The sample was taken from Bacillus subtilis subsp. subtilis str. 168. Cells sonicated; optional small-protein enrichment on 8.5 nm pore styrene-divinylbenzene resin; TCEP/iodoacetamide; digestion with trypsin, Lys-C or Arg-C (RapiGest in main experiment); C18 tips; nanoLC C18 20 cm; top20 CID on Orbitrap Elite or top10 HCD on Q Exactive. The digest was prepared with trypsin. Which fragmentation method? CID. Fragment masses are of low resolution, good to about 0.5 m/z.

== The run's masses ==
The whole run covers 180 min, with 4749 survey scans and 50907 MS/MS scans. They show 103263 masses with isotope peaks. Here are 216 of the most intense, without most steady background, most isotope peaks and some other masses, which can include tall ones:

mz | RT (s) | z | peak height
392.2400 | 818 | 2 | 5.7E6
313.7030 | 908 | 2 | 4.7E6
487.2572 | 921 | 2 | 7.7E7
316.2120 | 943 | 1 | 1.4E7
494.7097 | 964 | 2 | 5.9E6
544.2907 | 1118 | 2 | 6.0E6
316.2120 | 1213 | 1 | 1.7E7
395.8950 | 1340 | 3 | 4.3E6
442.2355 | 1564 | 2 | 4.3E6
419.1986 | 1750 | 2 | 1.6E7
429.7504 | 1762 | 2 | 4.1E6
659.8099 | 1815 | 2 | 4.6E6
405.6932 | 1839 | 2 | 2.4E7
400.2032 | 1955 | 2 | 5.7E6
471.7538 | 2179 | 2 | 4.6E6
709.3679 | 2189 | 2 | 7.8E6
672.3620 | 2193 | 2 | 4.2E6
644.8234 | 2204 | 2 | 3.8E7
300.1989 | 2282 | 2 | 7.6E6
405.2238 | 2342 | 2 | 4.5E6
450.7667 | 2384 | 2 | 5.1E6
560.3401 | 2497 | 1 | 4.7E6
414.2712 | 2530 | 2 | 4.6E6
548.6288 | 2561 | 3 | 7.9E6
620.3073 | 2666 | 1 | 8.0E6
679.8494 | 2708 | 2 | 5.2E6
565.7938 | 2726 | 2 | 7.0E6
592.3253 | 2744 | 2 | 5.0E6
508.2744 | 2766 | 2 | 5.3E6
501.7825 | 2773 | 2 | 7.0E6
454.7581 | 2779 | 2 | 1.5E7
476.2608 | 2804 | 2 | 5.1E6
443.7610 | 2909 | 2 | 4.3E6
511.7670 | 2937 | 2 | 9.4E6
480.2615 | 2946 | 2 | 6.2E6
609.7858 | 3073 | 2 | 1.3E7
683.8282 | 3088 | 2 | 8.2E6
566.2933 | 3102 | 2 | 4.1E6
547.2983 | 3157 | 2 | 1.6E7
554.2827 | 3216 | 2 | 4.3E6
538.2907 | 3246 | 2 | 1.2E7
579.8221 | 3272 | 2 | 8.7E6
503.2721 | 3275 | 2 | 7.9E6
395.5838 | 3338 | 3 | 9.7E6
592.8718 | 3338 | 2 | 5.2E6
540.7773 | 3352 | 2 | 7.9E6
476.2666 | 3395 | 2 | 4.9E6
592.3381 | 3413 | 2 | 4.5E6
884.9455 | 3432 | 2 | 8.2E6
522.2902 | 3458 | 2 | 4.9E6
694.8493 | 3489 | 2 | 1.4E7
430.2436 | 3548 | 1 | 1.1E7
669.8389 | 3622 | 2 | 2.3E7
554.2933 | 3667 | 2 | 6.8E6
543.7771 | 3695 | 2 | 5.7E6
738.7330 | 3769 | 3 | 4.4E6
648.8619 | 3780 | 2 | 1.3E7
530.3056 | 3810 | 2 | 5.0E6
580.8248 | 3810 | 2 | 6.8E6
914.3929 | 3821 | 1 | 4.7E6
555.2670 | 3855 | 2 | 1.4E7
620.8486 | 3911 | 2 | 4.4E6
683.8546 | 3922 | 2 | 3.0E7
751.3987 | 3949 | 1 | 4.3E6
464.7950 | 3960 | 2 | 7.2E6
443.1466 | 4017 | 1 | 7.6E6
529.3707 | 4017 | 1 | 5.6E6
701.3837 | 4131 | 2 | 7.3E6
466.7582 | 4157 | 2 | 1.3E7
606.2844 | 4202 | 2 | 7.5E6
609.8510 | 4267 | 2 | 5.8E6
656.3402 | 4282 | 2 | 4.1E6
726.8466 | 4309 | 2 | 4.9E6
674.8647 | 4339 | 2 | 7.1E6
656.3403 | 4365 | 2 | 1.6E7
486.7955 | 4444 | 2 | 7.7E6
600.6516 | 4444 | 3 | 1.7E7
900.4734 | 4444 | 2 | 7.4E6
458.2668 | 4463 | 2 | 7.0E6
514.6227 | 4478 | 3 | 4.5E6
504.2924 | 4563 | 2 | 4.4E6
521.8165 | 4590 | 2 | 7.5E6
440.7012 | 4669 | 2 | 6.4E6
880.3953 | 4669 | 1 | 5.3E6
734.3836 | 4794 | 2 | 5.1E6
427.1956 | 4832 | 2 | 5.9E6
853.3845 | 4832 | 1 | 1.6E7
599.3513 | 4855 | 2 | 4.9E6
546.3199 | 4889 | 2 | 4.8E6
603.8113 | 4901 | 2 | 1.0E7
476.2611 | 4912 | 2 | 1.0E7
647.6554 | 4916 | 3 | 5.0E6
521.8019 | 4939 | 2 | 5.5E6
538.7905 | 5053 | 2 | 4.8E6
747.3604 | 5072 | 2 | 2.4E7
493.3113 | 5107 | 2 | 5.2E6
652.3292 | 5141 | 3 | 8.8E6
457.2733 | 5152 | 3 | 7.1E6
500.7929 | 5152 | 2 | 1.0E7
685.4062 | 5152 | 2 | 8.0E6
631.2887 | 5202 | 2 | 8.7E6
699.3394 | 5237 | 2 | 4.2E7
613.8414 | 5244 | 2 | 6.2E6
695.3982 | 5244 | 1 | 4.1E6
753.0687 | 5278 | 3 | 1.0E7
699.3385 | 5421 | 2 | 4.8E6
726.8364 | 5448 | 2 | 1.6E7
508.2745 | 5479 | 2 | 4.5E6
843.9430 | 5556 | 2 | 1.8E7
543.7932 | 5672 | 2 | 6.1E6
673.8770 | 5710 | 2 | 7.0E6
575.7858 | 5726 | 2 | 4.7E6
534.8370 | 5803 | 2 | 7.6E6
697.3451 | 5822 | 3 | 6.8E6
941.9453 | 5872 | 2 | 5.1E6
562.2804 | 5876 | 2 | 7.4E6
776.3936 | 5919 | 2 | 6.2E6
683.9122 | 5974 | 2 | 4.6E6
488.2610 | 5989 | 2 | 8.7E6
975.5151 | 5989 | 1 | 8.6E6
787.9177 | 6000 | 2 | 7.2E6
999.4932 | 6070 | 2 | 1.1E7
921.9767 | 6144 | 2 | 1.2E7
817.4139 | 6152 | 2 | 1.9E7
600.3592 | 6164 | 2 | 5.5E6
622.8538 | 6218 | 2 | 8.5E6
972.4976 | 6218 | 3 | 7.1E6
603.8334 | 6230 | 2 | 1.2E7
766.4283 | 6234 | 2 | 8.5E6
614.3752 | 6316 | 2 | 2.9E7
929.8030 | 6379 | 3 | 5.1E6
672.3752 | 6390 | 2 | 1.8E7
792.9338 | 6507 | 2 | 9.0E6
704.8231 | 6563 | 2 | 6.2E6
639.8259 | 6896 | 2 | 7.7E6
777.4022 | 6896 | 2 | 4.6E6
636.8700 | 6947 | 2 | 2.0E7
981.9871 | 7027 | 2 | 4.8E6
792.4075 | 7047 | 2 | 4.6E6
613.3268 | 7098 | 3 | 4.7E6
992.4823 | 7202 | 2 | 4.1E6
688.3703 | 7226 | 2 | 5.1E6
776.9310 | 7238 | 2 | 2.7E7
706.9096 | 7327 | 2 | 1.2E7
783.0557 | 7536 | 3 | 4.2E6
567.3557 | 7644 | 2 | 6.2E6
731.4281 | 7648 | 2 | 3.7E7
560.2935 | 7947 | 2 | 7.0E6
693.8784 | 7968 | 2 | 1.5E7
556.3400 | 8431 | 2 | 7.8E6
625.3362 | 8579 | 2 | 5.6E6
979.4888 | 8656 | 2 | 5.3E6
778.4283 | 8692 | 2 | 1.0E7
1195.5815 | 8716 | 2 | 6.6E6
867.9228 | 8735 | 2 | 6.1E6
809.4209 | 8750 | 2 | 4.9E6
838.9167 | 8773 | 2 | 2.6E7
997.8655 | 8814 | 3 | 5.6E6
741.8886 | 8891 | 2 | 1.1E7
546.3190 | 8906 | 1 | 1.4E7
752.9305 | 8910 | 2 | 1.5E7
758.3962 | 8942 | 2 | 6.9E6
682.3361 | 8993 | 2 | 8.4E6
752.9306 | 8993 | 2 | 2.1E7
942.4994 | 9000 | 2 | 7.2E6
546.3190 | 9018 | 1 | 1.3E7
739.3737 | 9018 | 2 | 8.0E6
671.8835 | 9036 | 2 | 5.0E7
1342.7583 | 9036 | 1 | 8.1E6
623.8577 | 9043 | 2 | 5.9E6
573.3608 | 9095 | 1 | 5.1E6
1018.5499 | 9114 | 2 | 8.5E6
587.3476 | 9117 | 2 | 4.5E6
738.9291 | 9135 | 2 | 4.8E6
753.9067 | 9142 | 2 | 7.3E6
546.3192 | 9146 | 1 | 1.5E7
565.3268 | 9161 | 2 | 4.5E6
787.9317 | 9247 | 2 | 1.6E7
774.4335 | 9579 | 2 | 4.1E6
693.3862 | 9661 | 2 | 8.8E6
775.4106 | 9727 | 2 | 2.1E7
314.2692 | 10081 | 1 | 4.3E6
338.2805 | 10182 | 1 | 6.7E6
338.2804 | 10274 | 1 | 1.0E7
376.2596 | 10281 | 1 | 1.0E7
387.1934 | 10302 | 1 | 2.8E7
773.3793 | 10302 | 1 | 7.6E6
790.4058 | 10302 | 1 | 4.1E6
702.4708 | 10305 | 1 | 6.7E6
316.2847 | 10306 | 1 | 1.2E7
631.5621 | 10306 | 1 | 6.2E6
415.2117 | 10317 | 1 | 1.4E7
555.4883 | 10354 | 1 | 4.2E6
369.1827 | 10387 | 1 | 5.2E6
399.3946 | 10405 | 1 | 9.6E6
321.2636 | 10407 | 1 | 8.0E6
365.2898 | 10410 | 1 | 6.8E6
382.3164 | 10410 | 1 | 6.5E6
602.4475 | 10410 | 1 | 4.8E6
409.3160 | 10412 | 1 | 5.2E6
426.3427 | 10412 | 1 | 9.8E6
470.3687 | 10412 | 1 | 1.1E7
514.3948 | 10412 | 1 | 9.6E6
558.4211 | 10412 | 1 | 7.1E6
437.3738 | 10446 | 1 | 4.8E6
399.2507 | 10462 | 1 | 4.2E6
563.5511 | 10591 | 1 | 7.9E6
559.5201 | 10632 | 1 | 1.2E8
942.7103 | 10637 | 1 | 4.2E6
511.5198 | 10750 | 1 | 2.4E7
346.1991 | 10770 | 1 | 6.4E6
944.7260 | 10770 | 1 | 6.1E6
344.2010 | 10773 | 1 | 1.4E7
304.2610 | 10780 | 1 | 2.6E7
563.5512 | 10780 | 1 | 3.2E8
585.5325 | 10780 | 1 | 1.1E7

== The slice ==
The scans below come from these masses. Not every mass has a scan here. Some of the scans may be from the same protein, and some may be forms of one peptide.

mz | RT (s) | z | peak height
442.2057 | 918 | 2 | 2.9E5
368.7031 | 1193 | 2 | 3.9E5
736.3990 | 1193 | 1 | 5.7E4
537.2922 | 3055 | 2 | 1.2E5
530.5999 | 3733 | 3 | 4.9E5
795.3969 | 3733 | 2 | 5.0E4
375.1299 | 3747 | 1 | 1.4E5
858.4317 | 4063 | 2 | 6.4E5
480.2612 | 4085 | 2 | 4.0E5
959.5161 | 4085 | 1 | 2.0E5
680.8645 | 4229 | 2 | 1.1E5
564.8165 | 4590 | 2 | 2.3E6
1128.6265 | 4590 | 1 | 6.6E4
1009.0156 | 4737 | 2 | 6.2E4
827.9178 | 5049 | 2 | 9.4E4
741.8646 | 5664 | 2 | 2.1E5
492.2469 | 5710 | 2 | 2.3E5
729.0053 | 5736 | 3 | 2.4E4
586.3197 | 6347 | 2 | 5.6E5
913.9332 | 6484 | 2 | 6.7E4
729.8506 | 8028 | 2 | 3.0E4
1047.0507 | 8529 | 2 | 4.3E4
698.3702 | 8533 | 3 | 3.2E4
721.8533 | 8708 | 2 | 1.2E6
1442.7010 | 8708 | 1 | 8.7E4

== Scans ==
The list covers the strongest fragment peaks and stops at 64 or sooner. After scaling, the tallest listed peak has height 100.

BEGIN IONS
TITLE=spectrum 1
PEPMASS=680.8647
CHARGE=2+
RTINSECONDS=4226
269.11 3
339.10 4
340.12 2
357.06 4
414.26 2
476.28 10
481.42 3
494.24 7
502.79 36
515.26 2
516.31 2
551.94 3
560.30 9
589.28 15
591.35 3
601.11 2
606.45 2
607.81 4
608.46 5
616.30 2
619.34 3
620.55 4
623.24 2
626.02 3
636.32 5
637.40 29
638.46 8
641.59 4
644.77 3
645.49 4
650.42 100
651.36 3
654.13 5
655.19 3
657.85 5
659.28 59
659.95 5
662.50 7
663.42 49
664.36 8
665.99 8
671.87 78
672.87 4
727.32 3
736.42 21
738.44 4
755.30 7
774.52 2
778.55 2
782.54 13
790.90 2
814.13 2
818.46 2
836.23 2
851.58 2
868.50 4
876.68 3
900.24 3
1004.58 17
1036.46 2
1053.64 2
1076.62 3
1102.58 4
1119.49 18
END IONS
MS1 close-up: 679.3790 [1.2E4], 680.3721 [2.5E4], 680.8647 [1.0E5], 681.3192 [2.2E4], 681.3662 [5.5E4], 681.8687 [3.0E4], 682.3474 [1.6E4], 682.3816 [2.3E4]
Likeliest peptide: QIDPK[Carbamyl]FLNASGK - good, 85%
Protein: Major biofilm matrix component (tasA, P54507)
Matched peaks: y5 at 476.28, y6 at 589.28, y7 at 736.42, y9 at 1004.58, y9^2+ at 502.79, y10 at 1119.49, y10^2+ at 560.30, y10-17 at 1102.58, b3-18 at 339.10, b6-17 at 755.30, b7-17 at 868.50, b9-17 at 1053.64, parent-18^2+ at 671.87

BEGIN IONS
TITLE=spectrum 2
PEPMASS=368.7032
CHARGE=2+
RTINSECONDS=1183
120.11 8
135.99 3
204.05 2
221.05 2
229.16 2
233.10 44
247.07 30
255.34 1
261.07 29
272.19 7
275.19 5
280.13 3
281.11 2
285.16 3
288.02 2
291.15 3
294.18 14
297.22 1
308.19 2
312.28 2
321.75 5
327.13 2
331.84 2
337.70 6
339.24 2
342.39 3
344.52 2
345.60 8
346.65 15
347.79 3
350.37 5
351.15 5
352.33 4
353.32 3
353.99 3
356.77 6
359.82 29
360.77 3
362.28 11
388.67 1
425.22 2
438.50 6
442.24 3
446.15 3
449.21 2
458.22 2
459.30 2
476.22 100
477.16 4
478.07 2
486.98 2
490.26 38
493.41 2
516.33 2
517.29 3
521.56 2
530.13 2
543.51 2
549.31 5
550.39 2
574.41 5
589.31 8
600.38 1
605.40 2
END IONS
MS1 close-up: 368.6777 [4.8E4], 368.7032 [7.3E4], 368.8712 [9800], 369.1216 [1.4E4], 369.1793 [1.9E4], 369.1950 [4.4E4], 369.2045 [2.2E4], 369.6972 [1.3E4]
Likeliest peptide: FLNASGK - firm, 98%
Protein: Major biofilm matrix component (tasA, P54507)
Matched peaks: y3 at 291.15, y4 at 362.28, y5 at 476.22, y6 at 589.31, b2 at 261.07, b4 at 446.15, a2 at 233.10, parent-18^2+ at 359.82, y5 isotope at 477.16

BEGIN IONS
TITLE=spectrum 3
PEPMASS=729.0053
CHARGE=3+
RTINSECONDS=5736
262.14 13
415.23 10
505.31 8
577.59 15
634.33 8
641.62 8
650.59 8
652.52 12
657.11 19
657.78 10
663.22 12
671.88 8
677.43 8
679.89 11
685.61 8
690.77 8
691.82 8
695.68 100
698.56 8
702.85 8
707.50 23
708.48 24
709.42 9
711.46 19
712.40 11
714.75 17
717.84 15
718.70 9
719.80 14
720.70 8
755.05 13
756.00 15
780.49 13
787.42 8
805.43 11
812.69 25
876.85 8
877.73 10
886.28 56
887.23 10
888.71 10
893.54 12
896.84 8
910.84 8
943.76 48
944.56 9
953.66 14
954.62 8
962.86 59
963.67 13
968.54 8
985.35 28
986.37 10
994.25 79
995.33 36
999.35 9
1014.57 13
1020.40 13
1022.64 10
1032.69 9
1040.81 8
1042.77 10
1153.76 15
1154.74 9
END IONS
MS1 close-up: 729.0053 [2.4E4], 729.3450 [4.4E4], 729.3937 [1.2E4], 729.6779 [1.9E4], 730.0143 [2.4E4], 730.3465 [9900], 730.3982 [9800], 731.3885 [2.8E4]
Likeliest peptide: TPTDFDQVQMEIQFKDDK - firm, 99%
Protein: Major biofilm matrix component (tasA, P54507)
Matched peaks: y2 at 262.14, y4 at 505.31, y5 at 652.52, y6 at 780.49, y7 at 893.54, y8 at 1022.64, y9 at 1153.76, y9^2+ at 577.59, y10^2+ at 641.62, y11^2+ at 690.77, y12^2+ at 755.05, y13^2+ at 812.69, y14^2+ at 886.28, y15^2+ at 943.76, y16^2+ at 994.25, y16^3+ at 663.22, y17^2+ at 1042.77, y17^3+ at 695.68, b4 at 415.23, b6 at 677.43, b7 at 805.43, b9 at 1032.69, b16^2+ at 962.86, b17^2+ at 1020.40, y5-18 at 634.33, b7-18 at 787.42, b9-18 at 1014.57, b16-18^2+ at 953.66, y9 isotope at 1154.74

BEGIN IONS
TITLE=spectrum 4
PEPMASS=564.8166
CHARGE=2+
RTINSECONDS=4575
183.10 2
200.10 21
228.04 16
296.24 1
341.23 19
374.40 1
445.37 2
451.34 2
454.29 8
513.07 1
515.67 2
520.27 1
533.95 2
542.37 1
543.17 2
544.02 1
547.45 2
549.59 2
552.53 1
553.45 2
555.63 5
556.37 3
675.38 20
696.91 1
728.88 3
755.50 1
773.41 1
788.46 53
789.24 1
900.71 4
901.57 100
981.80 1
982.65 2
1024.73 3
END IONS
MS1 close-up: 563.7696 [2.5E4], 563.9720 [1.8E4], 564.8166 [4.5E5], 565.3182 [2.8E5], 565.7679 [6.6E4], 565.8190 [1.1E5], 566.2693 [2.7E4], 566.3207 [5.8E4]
Likeliest peptide: NIILDDANLK - firm, 99%
Protein: Major biofilm matrix component (tasA, P54507)
Matched peaks: y6 at 675.38, y7 at 788.46, y8 at 901.57, b2 at 228.04, b3 at 341.23, b4 at 454.29, y5-17 at 543.17, a2 at 200.10

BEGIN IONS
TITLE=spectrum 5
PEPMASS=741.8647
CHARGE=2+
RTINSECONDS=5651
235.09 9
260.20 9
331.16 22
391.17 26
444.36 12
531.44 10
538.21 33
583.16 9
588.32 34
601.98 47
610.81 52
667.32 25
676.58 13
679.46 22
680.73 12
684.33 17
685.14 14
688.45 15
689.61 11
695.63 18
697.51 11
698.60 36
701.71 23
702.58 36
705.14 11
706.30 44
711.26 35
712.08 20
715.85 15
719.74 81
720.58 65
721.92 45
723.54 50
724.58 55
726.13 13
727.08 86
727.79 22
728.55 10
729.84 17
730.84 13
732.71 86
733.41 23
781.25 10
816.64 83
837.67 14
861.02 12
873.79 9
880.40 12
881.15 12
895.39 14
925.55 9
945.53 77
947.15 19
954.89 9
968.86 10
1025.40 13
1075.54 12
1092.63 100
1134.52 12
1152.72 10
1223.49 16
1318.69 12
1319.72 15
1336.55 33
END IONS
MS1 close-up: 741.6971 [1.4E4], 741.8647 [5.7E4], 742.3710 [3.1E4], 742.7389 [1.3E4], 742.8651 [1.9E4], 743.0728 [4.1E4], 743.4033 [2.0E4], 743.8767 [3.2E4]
Likeliest peptide: DFQFENNGSLAIK - firm, 99%
Protein: Major biofilm matrix component (tasA, P54507)
Matched peaks: y2 at 260.20, y3 at 331.16, y4 at 444.36, y5 at 531.44, y6 at 588.32, y7 at 702.58, y8 at 816.64, y9 at 945.53, y10 at 1092.63, y11^2+ at 610.81, b3 at 391.17, b4 at 538.21, b5 at 667.32, b6 at 781.25, b7 at 895.39, b11 at 1223.49, b12 at 1336.55, y10-17 at 1075.54, b10-18 at 1134.52, b12-18 at 1318.69, b12-17 at 1319.72, a2 at 235.09, y12^2+ or y7-18 at 684.33, parent-18^2+ at 732.71

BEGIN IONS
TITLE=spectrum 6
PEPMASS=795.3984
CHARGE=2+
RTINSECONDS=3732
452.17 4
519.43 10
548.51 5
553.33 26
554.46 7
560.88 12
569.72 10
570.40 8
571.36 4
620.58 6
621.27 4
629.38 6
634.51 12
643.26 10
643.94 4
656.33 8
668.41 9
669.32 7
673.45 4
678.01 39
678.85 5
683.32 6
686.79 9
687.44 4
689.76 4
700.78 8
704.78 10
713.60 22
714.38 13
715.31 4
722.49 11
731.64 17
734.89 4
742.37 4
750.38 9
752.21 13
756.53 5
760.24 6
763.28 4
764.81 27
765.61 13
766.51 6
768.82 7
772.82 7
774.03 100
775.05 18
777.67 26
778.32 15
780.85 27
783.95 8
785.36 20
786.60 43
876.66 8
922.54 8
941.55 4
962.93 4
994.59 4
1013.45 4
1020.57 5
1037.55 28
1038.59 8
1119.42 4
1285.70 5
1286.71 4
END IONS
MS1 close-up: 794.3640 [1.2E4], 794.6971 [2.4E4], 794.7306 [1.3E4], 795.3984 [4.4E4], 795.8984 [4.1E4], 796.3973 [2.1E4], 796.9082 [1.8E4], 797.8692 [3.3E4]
Likeliest peptide: [Carbamyl]-GIRC[Carbamidomethyl]ALAHDTFSAK - tentative, 60%
Protein: Putative sugar phosphate isomerase YwlF (ywlF, P39156), if the peptide is right
Matched peaks: y4 at 452.17, y5 at 553.33, y6 at 668.41, y8 at 876.66, b7 at 785.36, b8 at 922.54, b9 at 1037.55, b9^2+ at 519.43, b11 at 1285.70, b13^2+ at 722.49, b9-17 at 1020.57, b12-18^2+ at 678.01, parent-18^2+ at 786.60, y5 isotope at 554.46, b9 isotope at 1038.59, b11 isotope at 1286.71

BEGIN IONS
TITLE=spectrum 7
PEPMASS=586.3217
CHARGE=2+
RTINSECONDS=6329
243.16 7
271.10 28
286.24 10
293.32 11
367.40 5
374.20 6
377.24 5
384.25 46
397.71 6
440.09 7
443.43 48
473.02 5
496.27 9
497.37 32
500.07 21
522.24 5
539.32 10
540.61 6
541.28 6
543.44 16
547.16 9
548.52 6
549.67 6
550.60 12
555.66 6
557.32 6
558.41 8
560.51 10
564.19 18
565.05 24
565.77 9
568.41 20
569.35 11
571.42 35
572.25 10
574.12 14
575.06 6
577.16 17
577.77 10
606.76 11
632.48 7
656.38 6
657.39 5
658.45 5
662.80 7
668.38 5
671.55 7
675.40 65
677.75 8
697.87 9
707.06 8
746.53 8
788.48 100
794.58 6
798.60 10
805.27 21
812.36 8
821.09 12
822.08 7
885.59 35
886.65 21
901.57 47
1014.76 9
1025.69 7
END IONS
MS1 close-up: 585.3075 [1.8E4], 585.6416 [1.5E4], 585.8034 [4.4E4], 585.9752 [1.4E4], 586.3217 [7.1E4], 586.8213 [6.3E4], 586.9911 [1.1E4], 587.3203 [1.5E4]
Compared with scan 4, this peptide measures about 43.01 Da heavier. The peaks in common include scan 4's y6, y7 and y8. Moved by the same mass: scan 4's b2 to 271.10, b3 to 384.25, b4 to 497.37.
Likeliest peptide: [Carbamyl]-NIILDDANLK - fair, 80%
Protein: Major biofilm matrix component (tasA, P54507), if the peptide is right
Matched peaks: y3 at 374.20, y6 at 675.40, y7 at 788.48, y8 at 901.57, y9 at 1014.76, b2 at 271.10, b3 at 384.25, b4 at 497.37, b7 at 798.60, b9 at 1025.69, y6-17 at 658.45, b3-17 at 367.40

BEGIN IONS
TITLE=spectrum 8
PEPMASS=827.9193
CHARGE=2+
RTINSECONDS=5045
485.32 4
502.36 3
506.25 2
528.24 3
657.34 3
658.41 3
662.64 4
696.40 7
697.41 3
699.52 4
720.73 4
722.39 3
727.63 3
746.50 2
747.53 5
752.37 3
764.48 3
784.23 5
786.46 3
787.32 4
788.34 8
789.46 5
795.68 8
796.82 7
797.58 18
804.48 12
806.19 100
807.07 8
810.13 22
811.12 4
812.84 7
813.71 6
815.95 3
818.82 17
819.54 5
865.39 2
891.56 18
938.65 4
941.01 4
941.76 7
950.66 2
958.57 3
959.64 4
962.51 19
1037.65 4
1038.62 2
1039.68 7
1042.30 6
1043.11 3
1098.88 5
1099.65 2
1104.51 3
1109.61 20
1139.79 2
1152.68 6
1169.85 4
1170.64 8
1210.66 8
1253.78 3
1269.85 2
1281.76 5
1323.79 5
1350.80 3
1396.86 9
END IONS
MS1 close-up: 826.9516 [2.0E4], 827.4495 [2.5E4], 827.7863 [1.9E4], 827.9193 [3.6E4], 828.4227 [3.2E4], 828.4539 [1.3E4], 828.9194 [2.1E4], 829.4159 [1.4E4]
Likeliest peptide: [Carbamyl]-SKDATFASGTLDLSAK - tentative, 45%; else SK[Carbamyl]DATFASGTLDLSAK - tentative, 45%
Protein: Major biofilm matrix component (tasA, P54507)
Matched peaks under the best match: y7 at 747.53, y8 at 804.48, y9 at 891.56, y10 at 962.51, y11 at 1109.61, y12 at 1210.66, y13 at 1281.76, y14 at 1396.86, b7 at 764.48, b13 at 1350.80, y8-18 at 786.46, b5-18 at 528.24, b11-18 at 1104.51, parent-18^2+ at 818.82

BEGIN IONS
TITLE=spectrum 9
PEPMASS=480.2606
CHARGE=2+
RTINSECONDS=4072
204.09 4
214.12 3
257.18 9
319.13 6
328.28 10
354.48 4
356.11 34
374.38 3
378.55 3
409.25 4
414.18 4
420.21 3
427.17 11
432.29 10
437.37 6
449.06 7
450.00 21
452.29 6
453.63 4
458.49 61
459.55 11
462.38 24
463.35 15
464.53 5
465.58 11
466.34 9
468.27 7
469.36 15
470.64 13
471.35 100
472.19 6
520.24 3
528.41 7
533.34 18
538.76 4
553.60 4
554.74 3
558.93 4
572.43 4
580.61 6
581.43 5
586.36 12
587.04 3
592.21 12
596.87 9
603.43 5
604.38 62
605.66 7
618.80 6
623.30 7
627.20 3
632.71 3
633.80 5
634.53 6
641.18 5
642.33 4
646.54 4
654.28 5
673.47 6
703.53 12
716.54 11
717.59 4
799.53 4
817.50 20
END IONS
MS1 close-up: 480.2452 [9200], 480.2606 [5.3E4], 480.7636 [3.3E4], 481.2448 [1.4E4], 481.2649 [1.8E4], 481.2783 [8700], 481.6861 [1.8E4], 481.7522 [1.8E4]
Likeliest peptide: [Carbamyl]-VNVATIDGK - good, 90%
Protein: Major biofilm matrix component (tasA, P54507)
Matched peaks: y2 at 204.09, y3 at 319.13, y4 at 432.29, y5 at 533.34, y6 at 604.38, y7 at 703.53, y8 at 817.50, b2 at 257.18, b3 at 356.11, b4 at 427.17, b5 at 528.41, y6-18 at 586.36, y8-18 at 799.53, a3 at 328.28, parent-18^2+ at 471.35

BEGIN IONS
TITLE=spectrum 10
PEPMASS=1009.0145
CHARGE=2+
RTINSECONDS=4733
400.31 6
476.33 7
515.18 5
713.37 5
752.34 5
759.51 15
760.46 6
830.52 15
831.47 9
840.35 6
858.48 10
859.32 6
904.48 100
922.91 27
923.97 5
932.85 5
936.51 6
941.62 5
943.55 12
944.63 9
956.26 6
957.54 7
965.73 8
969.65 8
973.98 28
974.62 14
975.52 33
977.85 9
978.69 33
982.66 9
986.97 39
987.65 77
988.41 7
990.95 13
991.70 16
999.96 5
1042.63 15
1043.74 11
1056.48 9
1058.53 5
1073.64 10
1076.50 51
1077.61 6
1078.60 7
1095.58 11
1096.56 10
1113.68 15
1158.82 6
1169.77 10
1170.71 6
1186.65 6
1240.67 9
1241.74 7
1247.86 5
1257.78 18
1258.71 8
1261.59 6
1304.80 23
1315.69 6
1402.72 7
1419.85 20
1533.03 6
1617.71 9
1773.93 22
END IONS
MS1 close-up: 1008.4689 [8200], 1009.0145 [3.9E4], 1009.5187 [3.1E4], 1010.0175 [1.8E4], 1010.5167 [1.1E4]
Likeliest peptide: VNVATIDGK[Carbamyl]TAPEYDGVPK - good, 90%
Protein: Major biofilm matrix component (tasA, P54507)
Matched peaks: y4 at 400.31, y8 at 904.48, y9 at 975.52, y10 at 1076.50, y12 at 1304.80, y13 at 1419.85, b7 at 713.37, b9 at 941.62, b10 at 1042.63, b11 at 1113.68, b15 at 1617.71, b17 at 1773.93, y9-18 at 957.54, y10-18 at 1058.53, y13-17 at 1402.72, b11-18 at 1095.58, b10 isotope at 1043.74, y10 isotope at 1077.61

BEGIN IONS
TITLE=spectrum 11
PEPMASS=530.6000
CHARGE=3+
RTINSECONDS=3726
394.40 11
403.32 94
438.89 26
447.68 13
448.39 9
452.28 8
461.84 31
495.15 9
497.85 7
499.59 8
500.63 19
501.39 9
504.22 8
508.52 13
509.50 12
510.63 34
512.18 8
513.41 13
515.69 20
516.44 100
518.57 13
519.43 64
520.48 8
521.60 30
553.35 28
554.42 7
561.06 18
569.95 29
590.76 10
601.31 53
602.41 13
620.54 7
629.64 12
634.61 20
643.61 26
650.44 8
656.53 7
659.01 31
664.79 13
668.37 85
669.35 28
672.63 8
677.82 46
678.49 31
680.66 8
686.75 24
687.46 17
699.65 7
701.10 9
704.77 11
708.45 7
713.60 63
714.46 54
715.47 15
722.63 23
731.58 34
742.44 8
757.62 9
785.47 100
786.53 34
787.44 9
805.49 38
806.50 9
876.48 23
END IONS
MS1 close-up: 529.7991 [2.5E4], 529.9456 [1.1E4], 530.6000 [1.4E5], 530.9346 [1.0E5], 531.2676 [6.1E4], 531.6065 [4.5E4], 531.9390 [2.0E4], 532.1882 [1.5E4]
Likeliest peptide: [Carbamyl]-GIRC[Carbamidomethyl]ALAHDTFSAK - fair, 75%
Protein: Putative sugar phosphate isomerase YwlF (ywlF, P39156), if the peptide is right
Matched peaks: y4 at 452.28, y5 at 553.35, y6 at 668.37, y7 at 805.49, y7^2+ at 403.32, y8 at 876.48, y8^2+ at 438.89, b5 at 601.31, b7 at 785.47, b8^2+ at 461.84, b9^2+ at 519.43, b10^2+ at 569.95, b11^2+ at 643.61, b13^2+ at 722.63, y6-18 at 650.44, y5 isotope at 554.42, b5 isotope at 602.41, y6 isotope at 669.35, b7 isotope at 786.53, y7 isotope at 806.50

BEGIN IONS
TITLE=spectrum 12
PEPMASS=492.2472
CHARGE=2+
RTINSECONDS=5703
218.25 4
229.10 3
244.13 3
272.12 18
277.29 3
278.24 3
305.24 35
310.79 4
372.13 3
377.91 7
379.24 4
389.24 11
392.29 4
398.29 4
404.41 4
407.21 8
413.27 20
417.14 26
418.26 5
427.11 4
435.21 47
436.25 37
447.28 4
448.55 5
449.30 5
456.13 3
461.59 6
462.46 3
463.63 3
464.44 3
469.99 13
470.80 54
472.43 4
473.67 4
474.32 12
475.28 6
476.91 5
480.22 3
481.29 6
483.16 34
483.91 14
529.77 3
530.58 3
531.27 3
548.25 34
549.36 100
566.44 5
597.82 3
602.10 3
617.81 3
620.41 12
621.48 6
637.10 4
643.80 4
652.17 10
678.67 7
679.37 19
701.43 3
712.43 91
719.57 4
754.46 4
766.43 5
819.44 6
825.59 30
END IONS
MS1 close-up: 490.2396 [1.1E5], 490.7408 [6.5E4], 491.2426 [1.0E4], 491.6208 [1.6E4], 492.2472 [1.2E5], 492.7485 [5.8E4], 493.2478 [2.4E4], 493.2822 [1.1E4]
Likeliest peptide: [Carbamyl]-DLYLMSAK - good, 85%
Protein: Major biofilm matrix component (tasA, P54507)
Matched peaks: y2 at 218.25, y3 at 305.24, y4 at 436.25, y5 at 549.36, y6 at 712.43, y7 at 825.59, y7^2+ at 413.27, b2 at 272.12, b3 at 435.21, b4 at 548.25, b5 at 679.37, b6 at 766.43, b3-18 at 417.14, b7-18 at 819.44, a2 at 244.13, a3 at 407.21, parent-18^2+ at 483.16

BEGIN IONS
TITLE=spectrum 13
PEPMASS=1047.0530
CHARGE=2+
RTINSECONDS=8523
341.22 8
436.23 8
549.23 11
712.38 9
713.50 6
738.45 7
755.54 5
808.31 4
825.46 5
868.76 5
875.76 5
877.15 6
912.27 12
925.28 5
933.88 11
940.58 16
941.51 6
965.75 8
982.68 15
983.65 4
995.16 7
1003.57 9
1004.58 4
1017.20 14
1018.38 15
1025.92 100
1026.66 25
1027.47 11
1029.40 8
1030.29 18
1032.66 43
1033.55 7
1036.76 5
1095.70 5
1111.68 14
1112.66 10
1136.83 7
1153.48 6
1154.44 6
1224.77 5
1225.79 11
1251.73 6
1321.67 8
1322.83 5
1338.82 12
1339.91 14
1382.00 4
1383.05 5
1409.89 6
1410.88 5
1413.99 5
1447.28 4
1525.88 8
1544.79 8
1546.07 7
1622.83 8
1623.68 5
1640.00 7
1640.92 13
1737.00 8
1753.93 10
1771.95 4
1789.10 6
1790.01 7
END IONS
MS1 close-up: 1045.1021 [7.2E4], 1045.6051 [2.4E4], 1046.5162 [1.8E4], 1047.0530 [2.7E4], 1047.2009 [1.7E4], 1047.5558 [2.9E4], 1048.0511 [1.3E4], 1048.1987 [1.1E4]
Compared with scan 12, this peptide measures about 1109.61 Da heavier. The peaks in common include scan 12's y4, y5, y6 and y7. Moved by the same mass: that scan's b2 to 1382.00 (b12 here), b3 to 1544.79 (b13 here), b5 to 1789.10 (b15 here).
Likeliest peptide: NIILDDANLK[Carbamyl]DLYLMSAK - good, 90%
Protein: Major biofilm matrix component (tasA, P54507)
Matched peaks: y4 at 436.23, y5 at 549.23, y6 at 712.38, y7 at 825.46, y8 at 940.58, y9 at 1111.68, y10 at 1224.77, y11 at 1338.82, y12 at 1409.89, y15^2+ at 877.15, y16^2+ at 933.88, b3 at 341.22, b7 at 755.54, b9 at 982.68, b10 at 1153.48, b12 at 1382.00, b13 at 1544.79, b15 at 1789.10, y11-17 at 1321.67, y14-17 at 1622.83, b7-17 at 738.45, b10-17 at 1136.83, b11-17 at 1251.73, b14-17 at 1640.92, b15-17 at 1771.95, y8 isotope at 941.51, b9 isotope at 983.65, y9 isotope at 1112.66, y11-17 isotope at 1322.83, y12 isotope at 1410.88, y14-17 isotope at 1623.68, b15 isotope at 1790.01

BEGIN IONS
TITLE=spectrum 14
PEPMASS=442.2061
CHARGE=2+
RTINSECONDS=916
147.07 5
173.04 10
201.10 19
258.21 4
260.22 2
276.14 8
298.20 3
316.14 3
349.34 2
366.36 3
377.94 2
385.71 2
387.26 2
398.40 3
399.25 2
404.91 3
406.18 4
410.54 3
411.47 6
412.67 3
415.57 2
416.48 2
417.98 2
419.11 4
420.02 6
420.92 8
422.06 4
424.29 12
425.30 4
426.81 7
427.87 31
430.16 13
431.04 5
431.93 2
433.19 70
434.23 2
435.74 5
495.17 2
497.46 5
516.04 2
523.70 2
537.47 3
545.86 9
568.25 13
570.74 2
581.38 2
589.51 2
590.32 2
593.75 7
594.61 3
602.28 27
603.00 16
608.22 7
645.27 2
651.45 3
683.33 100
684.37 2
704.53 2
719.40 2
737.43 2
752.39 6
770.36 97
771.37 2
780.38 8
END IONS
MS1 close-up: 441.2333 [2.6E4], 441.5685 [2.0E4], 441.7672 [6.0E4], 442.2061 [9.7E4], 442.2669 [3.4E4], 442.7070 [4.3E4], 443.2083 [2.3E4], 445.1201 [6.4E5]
Likeliest peptide: ISDYEEK - firm, 99%
Protein: Putative sugar phosphate isomerase YwlF (ywlF, P39156)
Matched peaks: y1 at 147.07, y2 at 276.14, y4 at 568.25, y5 at 683.33, y6 at 770.36, b2 at 201.10, b3 at 316.14, b5 at 608.22, b6 at 737.43, y2-18 at 258.21, y6-18 at 752.39, b3-18 at 298.20, a2 at 173.04, parent-18^2+ at 433.19, y5 isotope at 684.37, y6 isotope at 771.37

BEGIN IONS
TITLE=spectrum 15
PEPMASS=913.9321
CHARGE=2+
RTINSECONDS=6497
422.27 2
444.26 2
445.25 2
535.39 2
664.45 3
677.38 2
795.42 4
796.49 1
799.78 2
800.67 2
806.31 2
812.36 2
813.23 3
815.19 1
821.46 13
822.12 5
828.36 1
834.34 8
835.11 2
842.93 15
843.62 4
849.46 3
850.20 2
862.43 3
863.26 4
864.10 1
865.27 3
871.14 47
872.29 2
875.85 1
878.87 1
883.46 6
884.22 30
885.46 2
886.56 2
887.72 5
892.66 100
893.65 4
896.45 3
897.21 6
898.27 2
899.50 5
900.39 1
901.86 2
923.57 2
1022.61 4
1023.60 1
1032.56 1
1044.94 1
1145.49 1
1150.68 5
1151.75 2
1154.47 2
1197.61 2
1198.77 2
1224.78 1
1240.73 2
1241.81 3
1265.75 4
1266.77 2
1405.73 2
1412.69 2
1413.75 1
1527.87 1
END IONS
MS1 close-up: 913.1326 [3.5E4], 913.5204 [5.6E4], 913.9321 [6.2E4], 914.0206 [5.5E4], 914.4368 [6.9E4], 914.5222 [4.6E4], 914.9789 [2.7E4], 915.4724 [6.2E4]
Relative to scan 3, this peptide measures about 358.14 Da lighter. Recurring here: that scan's b6 and b9. Shifted by that mass: scan 3's y6 to 422.27 (y3 here), y7 to 535.39 (y4 here), y8 to 664.45 (y5 here), y9 to 795.42 (y6 here).
Likeliest peptide: TPTDFDQVQMEIQFK - good, 90%
Protein: Major biofilm matrix component (tasA, P54507)
Matched peaks: y3 at 422.27, y4 at 535.39, y5 at 664.45, y6 at 795.42, y8 at 1022.61, y9 at 1150.68, y10 at 1265.75, b6 at 677.38, b9 at 1032.56, b12 at 1405.73, b8-18 at 886.56, y6 isotope at 796.49, y8 isotope at 1023.60, y9 isotope at 1151.75, y10 isotope at 1266.77

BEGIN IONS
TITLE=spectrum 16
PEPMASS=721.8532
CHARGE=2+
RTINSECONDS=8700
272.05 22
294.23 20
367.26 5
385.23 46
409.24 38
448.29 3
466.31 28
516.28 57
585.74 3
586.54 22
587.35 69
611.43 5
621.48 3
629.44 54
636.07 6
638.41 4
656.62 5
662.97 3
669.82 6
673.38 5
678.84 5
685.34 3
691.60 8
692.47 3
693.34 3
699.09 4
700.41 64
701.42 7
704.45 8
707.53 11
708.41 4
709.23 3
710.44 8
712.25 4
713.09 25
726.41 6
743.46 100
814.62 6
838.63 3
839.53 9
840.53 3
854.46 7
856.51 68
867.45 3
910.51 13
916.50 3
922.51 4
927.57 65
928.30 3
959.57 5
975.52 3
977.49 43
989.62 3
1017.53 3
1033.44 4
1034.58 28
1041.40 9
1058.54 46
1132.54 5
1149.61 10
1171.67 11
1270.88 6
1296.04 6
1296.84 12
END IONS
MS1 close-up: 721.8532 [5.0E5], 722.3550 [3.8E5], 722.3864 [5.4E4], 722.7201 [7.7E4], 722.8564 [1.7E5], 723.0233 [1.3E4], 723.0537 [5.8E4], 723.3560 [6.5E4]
Likeliest peptide: [Carbamyl]-EVLMALNYGDFK - good, 90%
Protein: Major biofilm matrix component (tasA, P54507)
Matched peaks: y2 at 294.23, y3 at 409.24, y4 at 466.31, y5 at 629.44, y6 at 743.46, y7 at 856.51, y8 at 927.57, y9 at 1058.54, y10 at 1171.67, y10^2+ at 586.54, y11^2+ at 636.07, b2 at 272.05, b3 at 385.23, b4 at 516.28, b5 at 587.35, b6 at 700.41, b7 at 814.62, b8 at 977.49, b9 at 1034.58, b10 at 1149.61, b11 at 1296.84, y4-18 at 448.29, y5-18 at 611.43, y6-17 at 726.41, y7-17 at 839.53, y8-17 at 910.51, b3-18 at 367.26, b8-18 at 959.57, b9-17 at 1017.53, b10-17 at 1132.54, parent-18^2+ at 713.09, b6 isotope at 701.42, y7-17 isotope at 840.53

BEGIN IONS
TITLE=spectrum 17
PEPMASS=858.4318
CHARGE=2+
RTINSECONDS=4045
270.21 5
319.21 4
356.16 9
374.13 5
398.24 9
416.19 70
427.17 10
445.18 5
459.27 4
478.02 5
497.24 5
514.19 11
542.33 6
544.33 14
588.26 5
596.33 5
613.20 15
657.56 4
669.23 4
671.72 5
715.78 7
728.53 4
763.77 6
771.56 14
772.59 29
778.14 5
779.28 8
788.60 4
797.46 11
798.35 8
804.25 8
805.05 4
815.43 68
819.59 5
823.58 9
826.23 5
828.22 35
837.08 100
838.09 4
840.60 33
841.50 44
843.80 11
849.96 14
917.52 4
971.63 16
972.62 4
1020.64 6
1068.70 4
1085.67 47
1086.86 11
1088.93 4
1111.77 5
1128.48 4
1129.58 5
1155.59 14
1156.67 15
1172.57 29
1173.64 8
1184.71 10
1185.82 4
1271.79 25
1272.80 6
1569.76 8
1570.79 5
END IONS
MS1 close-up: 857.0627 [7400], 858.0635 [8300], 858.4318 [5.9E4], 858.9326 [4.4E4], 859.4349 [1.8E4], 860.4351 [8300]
Likeliest peptide: [Carbamyl]-ENSASVNLSNLKPGDK - good, 85%
Protein: Major biofilm matrix component (tasA, P54507)
Matched peaks: y3 at 319.21, y4 at 416.19, y5 at 544.33, y6 at 657.56, y7 at 771.56, y9 at 971.63, y10 at 1085.67, y11 at 1184.71, y12 at 1271.79, y15^2+ at 772.59, b3 at 374.13, b4 at 445.18, b11 at 1172.57, b15 at 1569.76, y4-18 at 398.24, y10-17 at 1068.70, b2-17 at 270.21, b3-18 at 356.16, b4-18 at 427.17, b5-18 at 514.19, b6-18 at 613.20, b11-17 at 1155.59, a9 at 917.52, y8-17 or b8-17 at 841.50, y9 isotope at 972.62, y10 isotope at 1086.86, b11 isotope at 1173.64, y11 isotope at 1185.82, b15 isotope at 1570.79

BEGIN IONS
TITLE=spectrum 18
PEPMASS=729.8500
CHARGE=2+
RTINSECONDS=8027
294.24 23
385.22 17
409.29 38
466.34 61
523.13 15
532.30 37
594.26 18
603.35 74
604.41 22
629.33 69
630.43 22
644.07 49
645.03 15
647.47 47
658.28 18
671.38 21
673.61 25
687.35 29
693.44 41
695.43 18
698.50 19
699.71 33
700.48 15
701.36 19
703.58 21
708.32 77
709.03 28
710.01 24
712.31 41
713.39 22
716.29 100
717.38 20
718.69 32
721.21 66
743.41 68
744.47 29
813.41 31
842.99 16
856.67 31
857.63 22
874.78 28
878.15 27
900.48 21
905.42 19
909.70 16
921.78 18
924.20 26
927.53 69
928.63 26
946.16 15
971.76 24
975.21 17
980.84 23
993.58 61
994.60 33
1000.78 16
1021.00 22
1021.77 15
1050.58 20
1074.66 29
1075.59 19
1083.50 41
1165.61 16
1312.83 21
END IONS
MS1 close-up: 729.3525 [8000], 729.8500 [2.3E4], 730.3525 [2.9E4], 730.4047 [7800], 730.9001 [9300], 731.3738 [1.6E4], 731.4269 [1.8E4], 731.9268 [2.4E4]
Relative to scan 16, this peptide measures about 15.99 Da heavier. Shared peaks include that scan's b3, y2, y3, y4, y5, y6, y7 and y8. Moved by the same mass: that scan's b4 to 532.30, b5 to 603.35, b6 to 716.29, b8 to 993.58, b9 to 1050.58.
Likeliest peptide: [Carbamyl]-EVLM[Oxidation]ALNYGDFK - good, 90%
Protein: Major biofilm matrix component (tasA, P54507)
Matched peaks: y2 at 294.24, y3 at 409.29, y4 at 466.34, y5 at 629.33, y6 at 743.41, y7 at 856.67, y8 at 927.53, y9 at 1074.66, y10^2+ at 594.26, y11^2+ at 644.07, b3 at 385.22, b4 at 532.30, b5 at 603.35, b6 at 716.29, b8 at 993.58, b9 at 1050.58, b10 at 1165.61, b6-18 at 698.50, b7-17 at 813.41, parent-18^2+ at 721.21, b5 isotope at 604.41, y5 isotope at 630.43, b6 isotope at 717.38, y6 isotope at 744.47, y8 isotope at 928.63, b8 isotope at 994.60, y9 isotope at 1075.59

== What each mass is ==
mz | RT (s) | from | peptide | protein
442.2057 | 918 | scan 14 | ISDYEEK | ywlF
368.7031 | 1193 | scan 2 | FLNASGK | tasA
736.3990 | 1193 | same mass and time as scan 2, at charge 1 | FLNASGK | tasA
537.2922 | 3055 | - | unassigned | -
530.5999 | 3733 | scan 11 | [Carbamyl]-GIRC[Carbamidomethyl]ALAHDTFSAK (uncertain) | ywlF, if the peptide is right
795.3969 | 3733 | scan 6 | [Carbamyl]-GIRC[Carbamidomethyl]ALAHDTFSAK (uncertain) | ywlF, if the peptide is right
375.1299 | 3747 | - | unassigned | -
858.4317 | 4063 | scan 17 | [Carbamyl]-ENSASVNLSNLKPGDK | tasA
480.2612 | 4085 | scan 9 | [Carbamyl]-VNVATIDGK | tasA
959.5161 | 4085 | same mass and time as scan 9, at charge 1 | [Carbamyl]-VNVATIDGK | tasA
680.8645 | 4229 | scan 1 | QIDPK[Carbamyl]FLNASGK | tasA
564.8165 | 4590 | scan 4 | NIILDDANLK | tasA
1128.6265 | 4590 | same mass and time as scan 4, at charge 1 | NIILDDANLK | tasA
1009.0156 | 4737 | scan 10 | VNVATIDGK[Carbamyl]TAPEYDGVPK | tasA
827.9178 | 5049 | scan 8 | [Carbamyl]-SKDATFASGTLDLSAK (site uncertain) | tasA
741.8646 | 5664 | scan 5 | DFQFENNGSLAIK | tasA
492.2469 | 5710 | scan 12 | [Carbamyl]-DLYLMSAK | tasA
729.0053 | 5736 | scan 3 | TPTDFDQVQMEIQFKDDK | tasA
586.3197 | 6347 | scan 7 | [Carbamyl]-NIILDDANLK (uncertain) | tasA, if the peptide is right
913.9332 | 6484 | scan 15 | TPTDFDQVQMEIQFK | tasA
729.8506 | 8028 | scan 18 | [Carbamyl]-EVLM[Oxidation]ALNYGDFK | tasA
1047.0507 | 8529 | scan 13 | NIILDDANLK[Carbamyl]DLYLMSAK | tasA
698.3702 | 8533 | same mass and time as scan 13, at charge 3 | NIILDDANLK[Carbamyl]DLYLMSAK | tasA
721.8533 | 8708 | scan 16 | [Carbamyl]-EVLMALNYGDFK | tasA
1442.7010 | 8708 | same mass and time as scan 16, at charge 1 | [Carbamyl]-EVLMALNYGDFK | tasA

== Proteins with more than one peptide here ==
- Scans 1, 2, 3, 4, 5, 8, 9, 10, 12, 13, 15, 16, 17 and 18: 13 peptides of Major biofilm matrix component (tasA, P54507). These scans cover residues 34-65, 69-93, 127-144 and 156-204 of its 261 residues. Scan 7 may belong here too.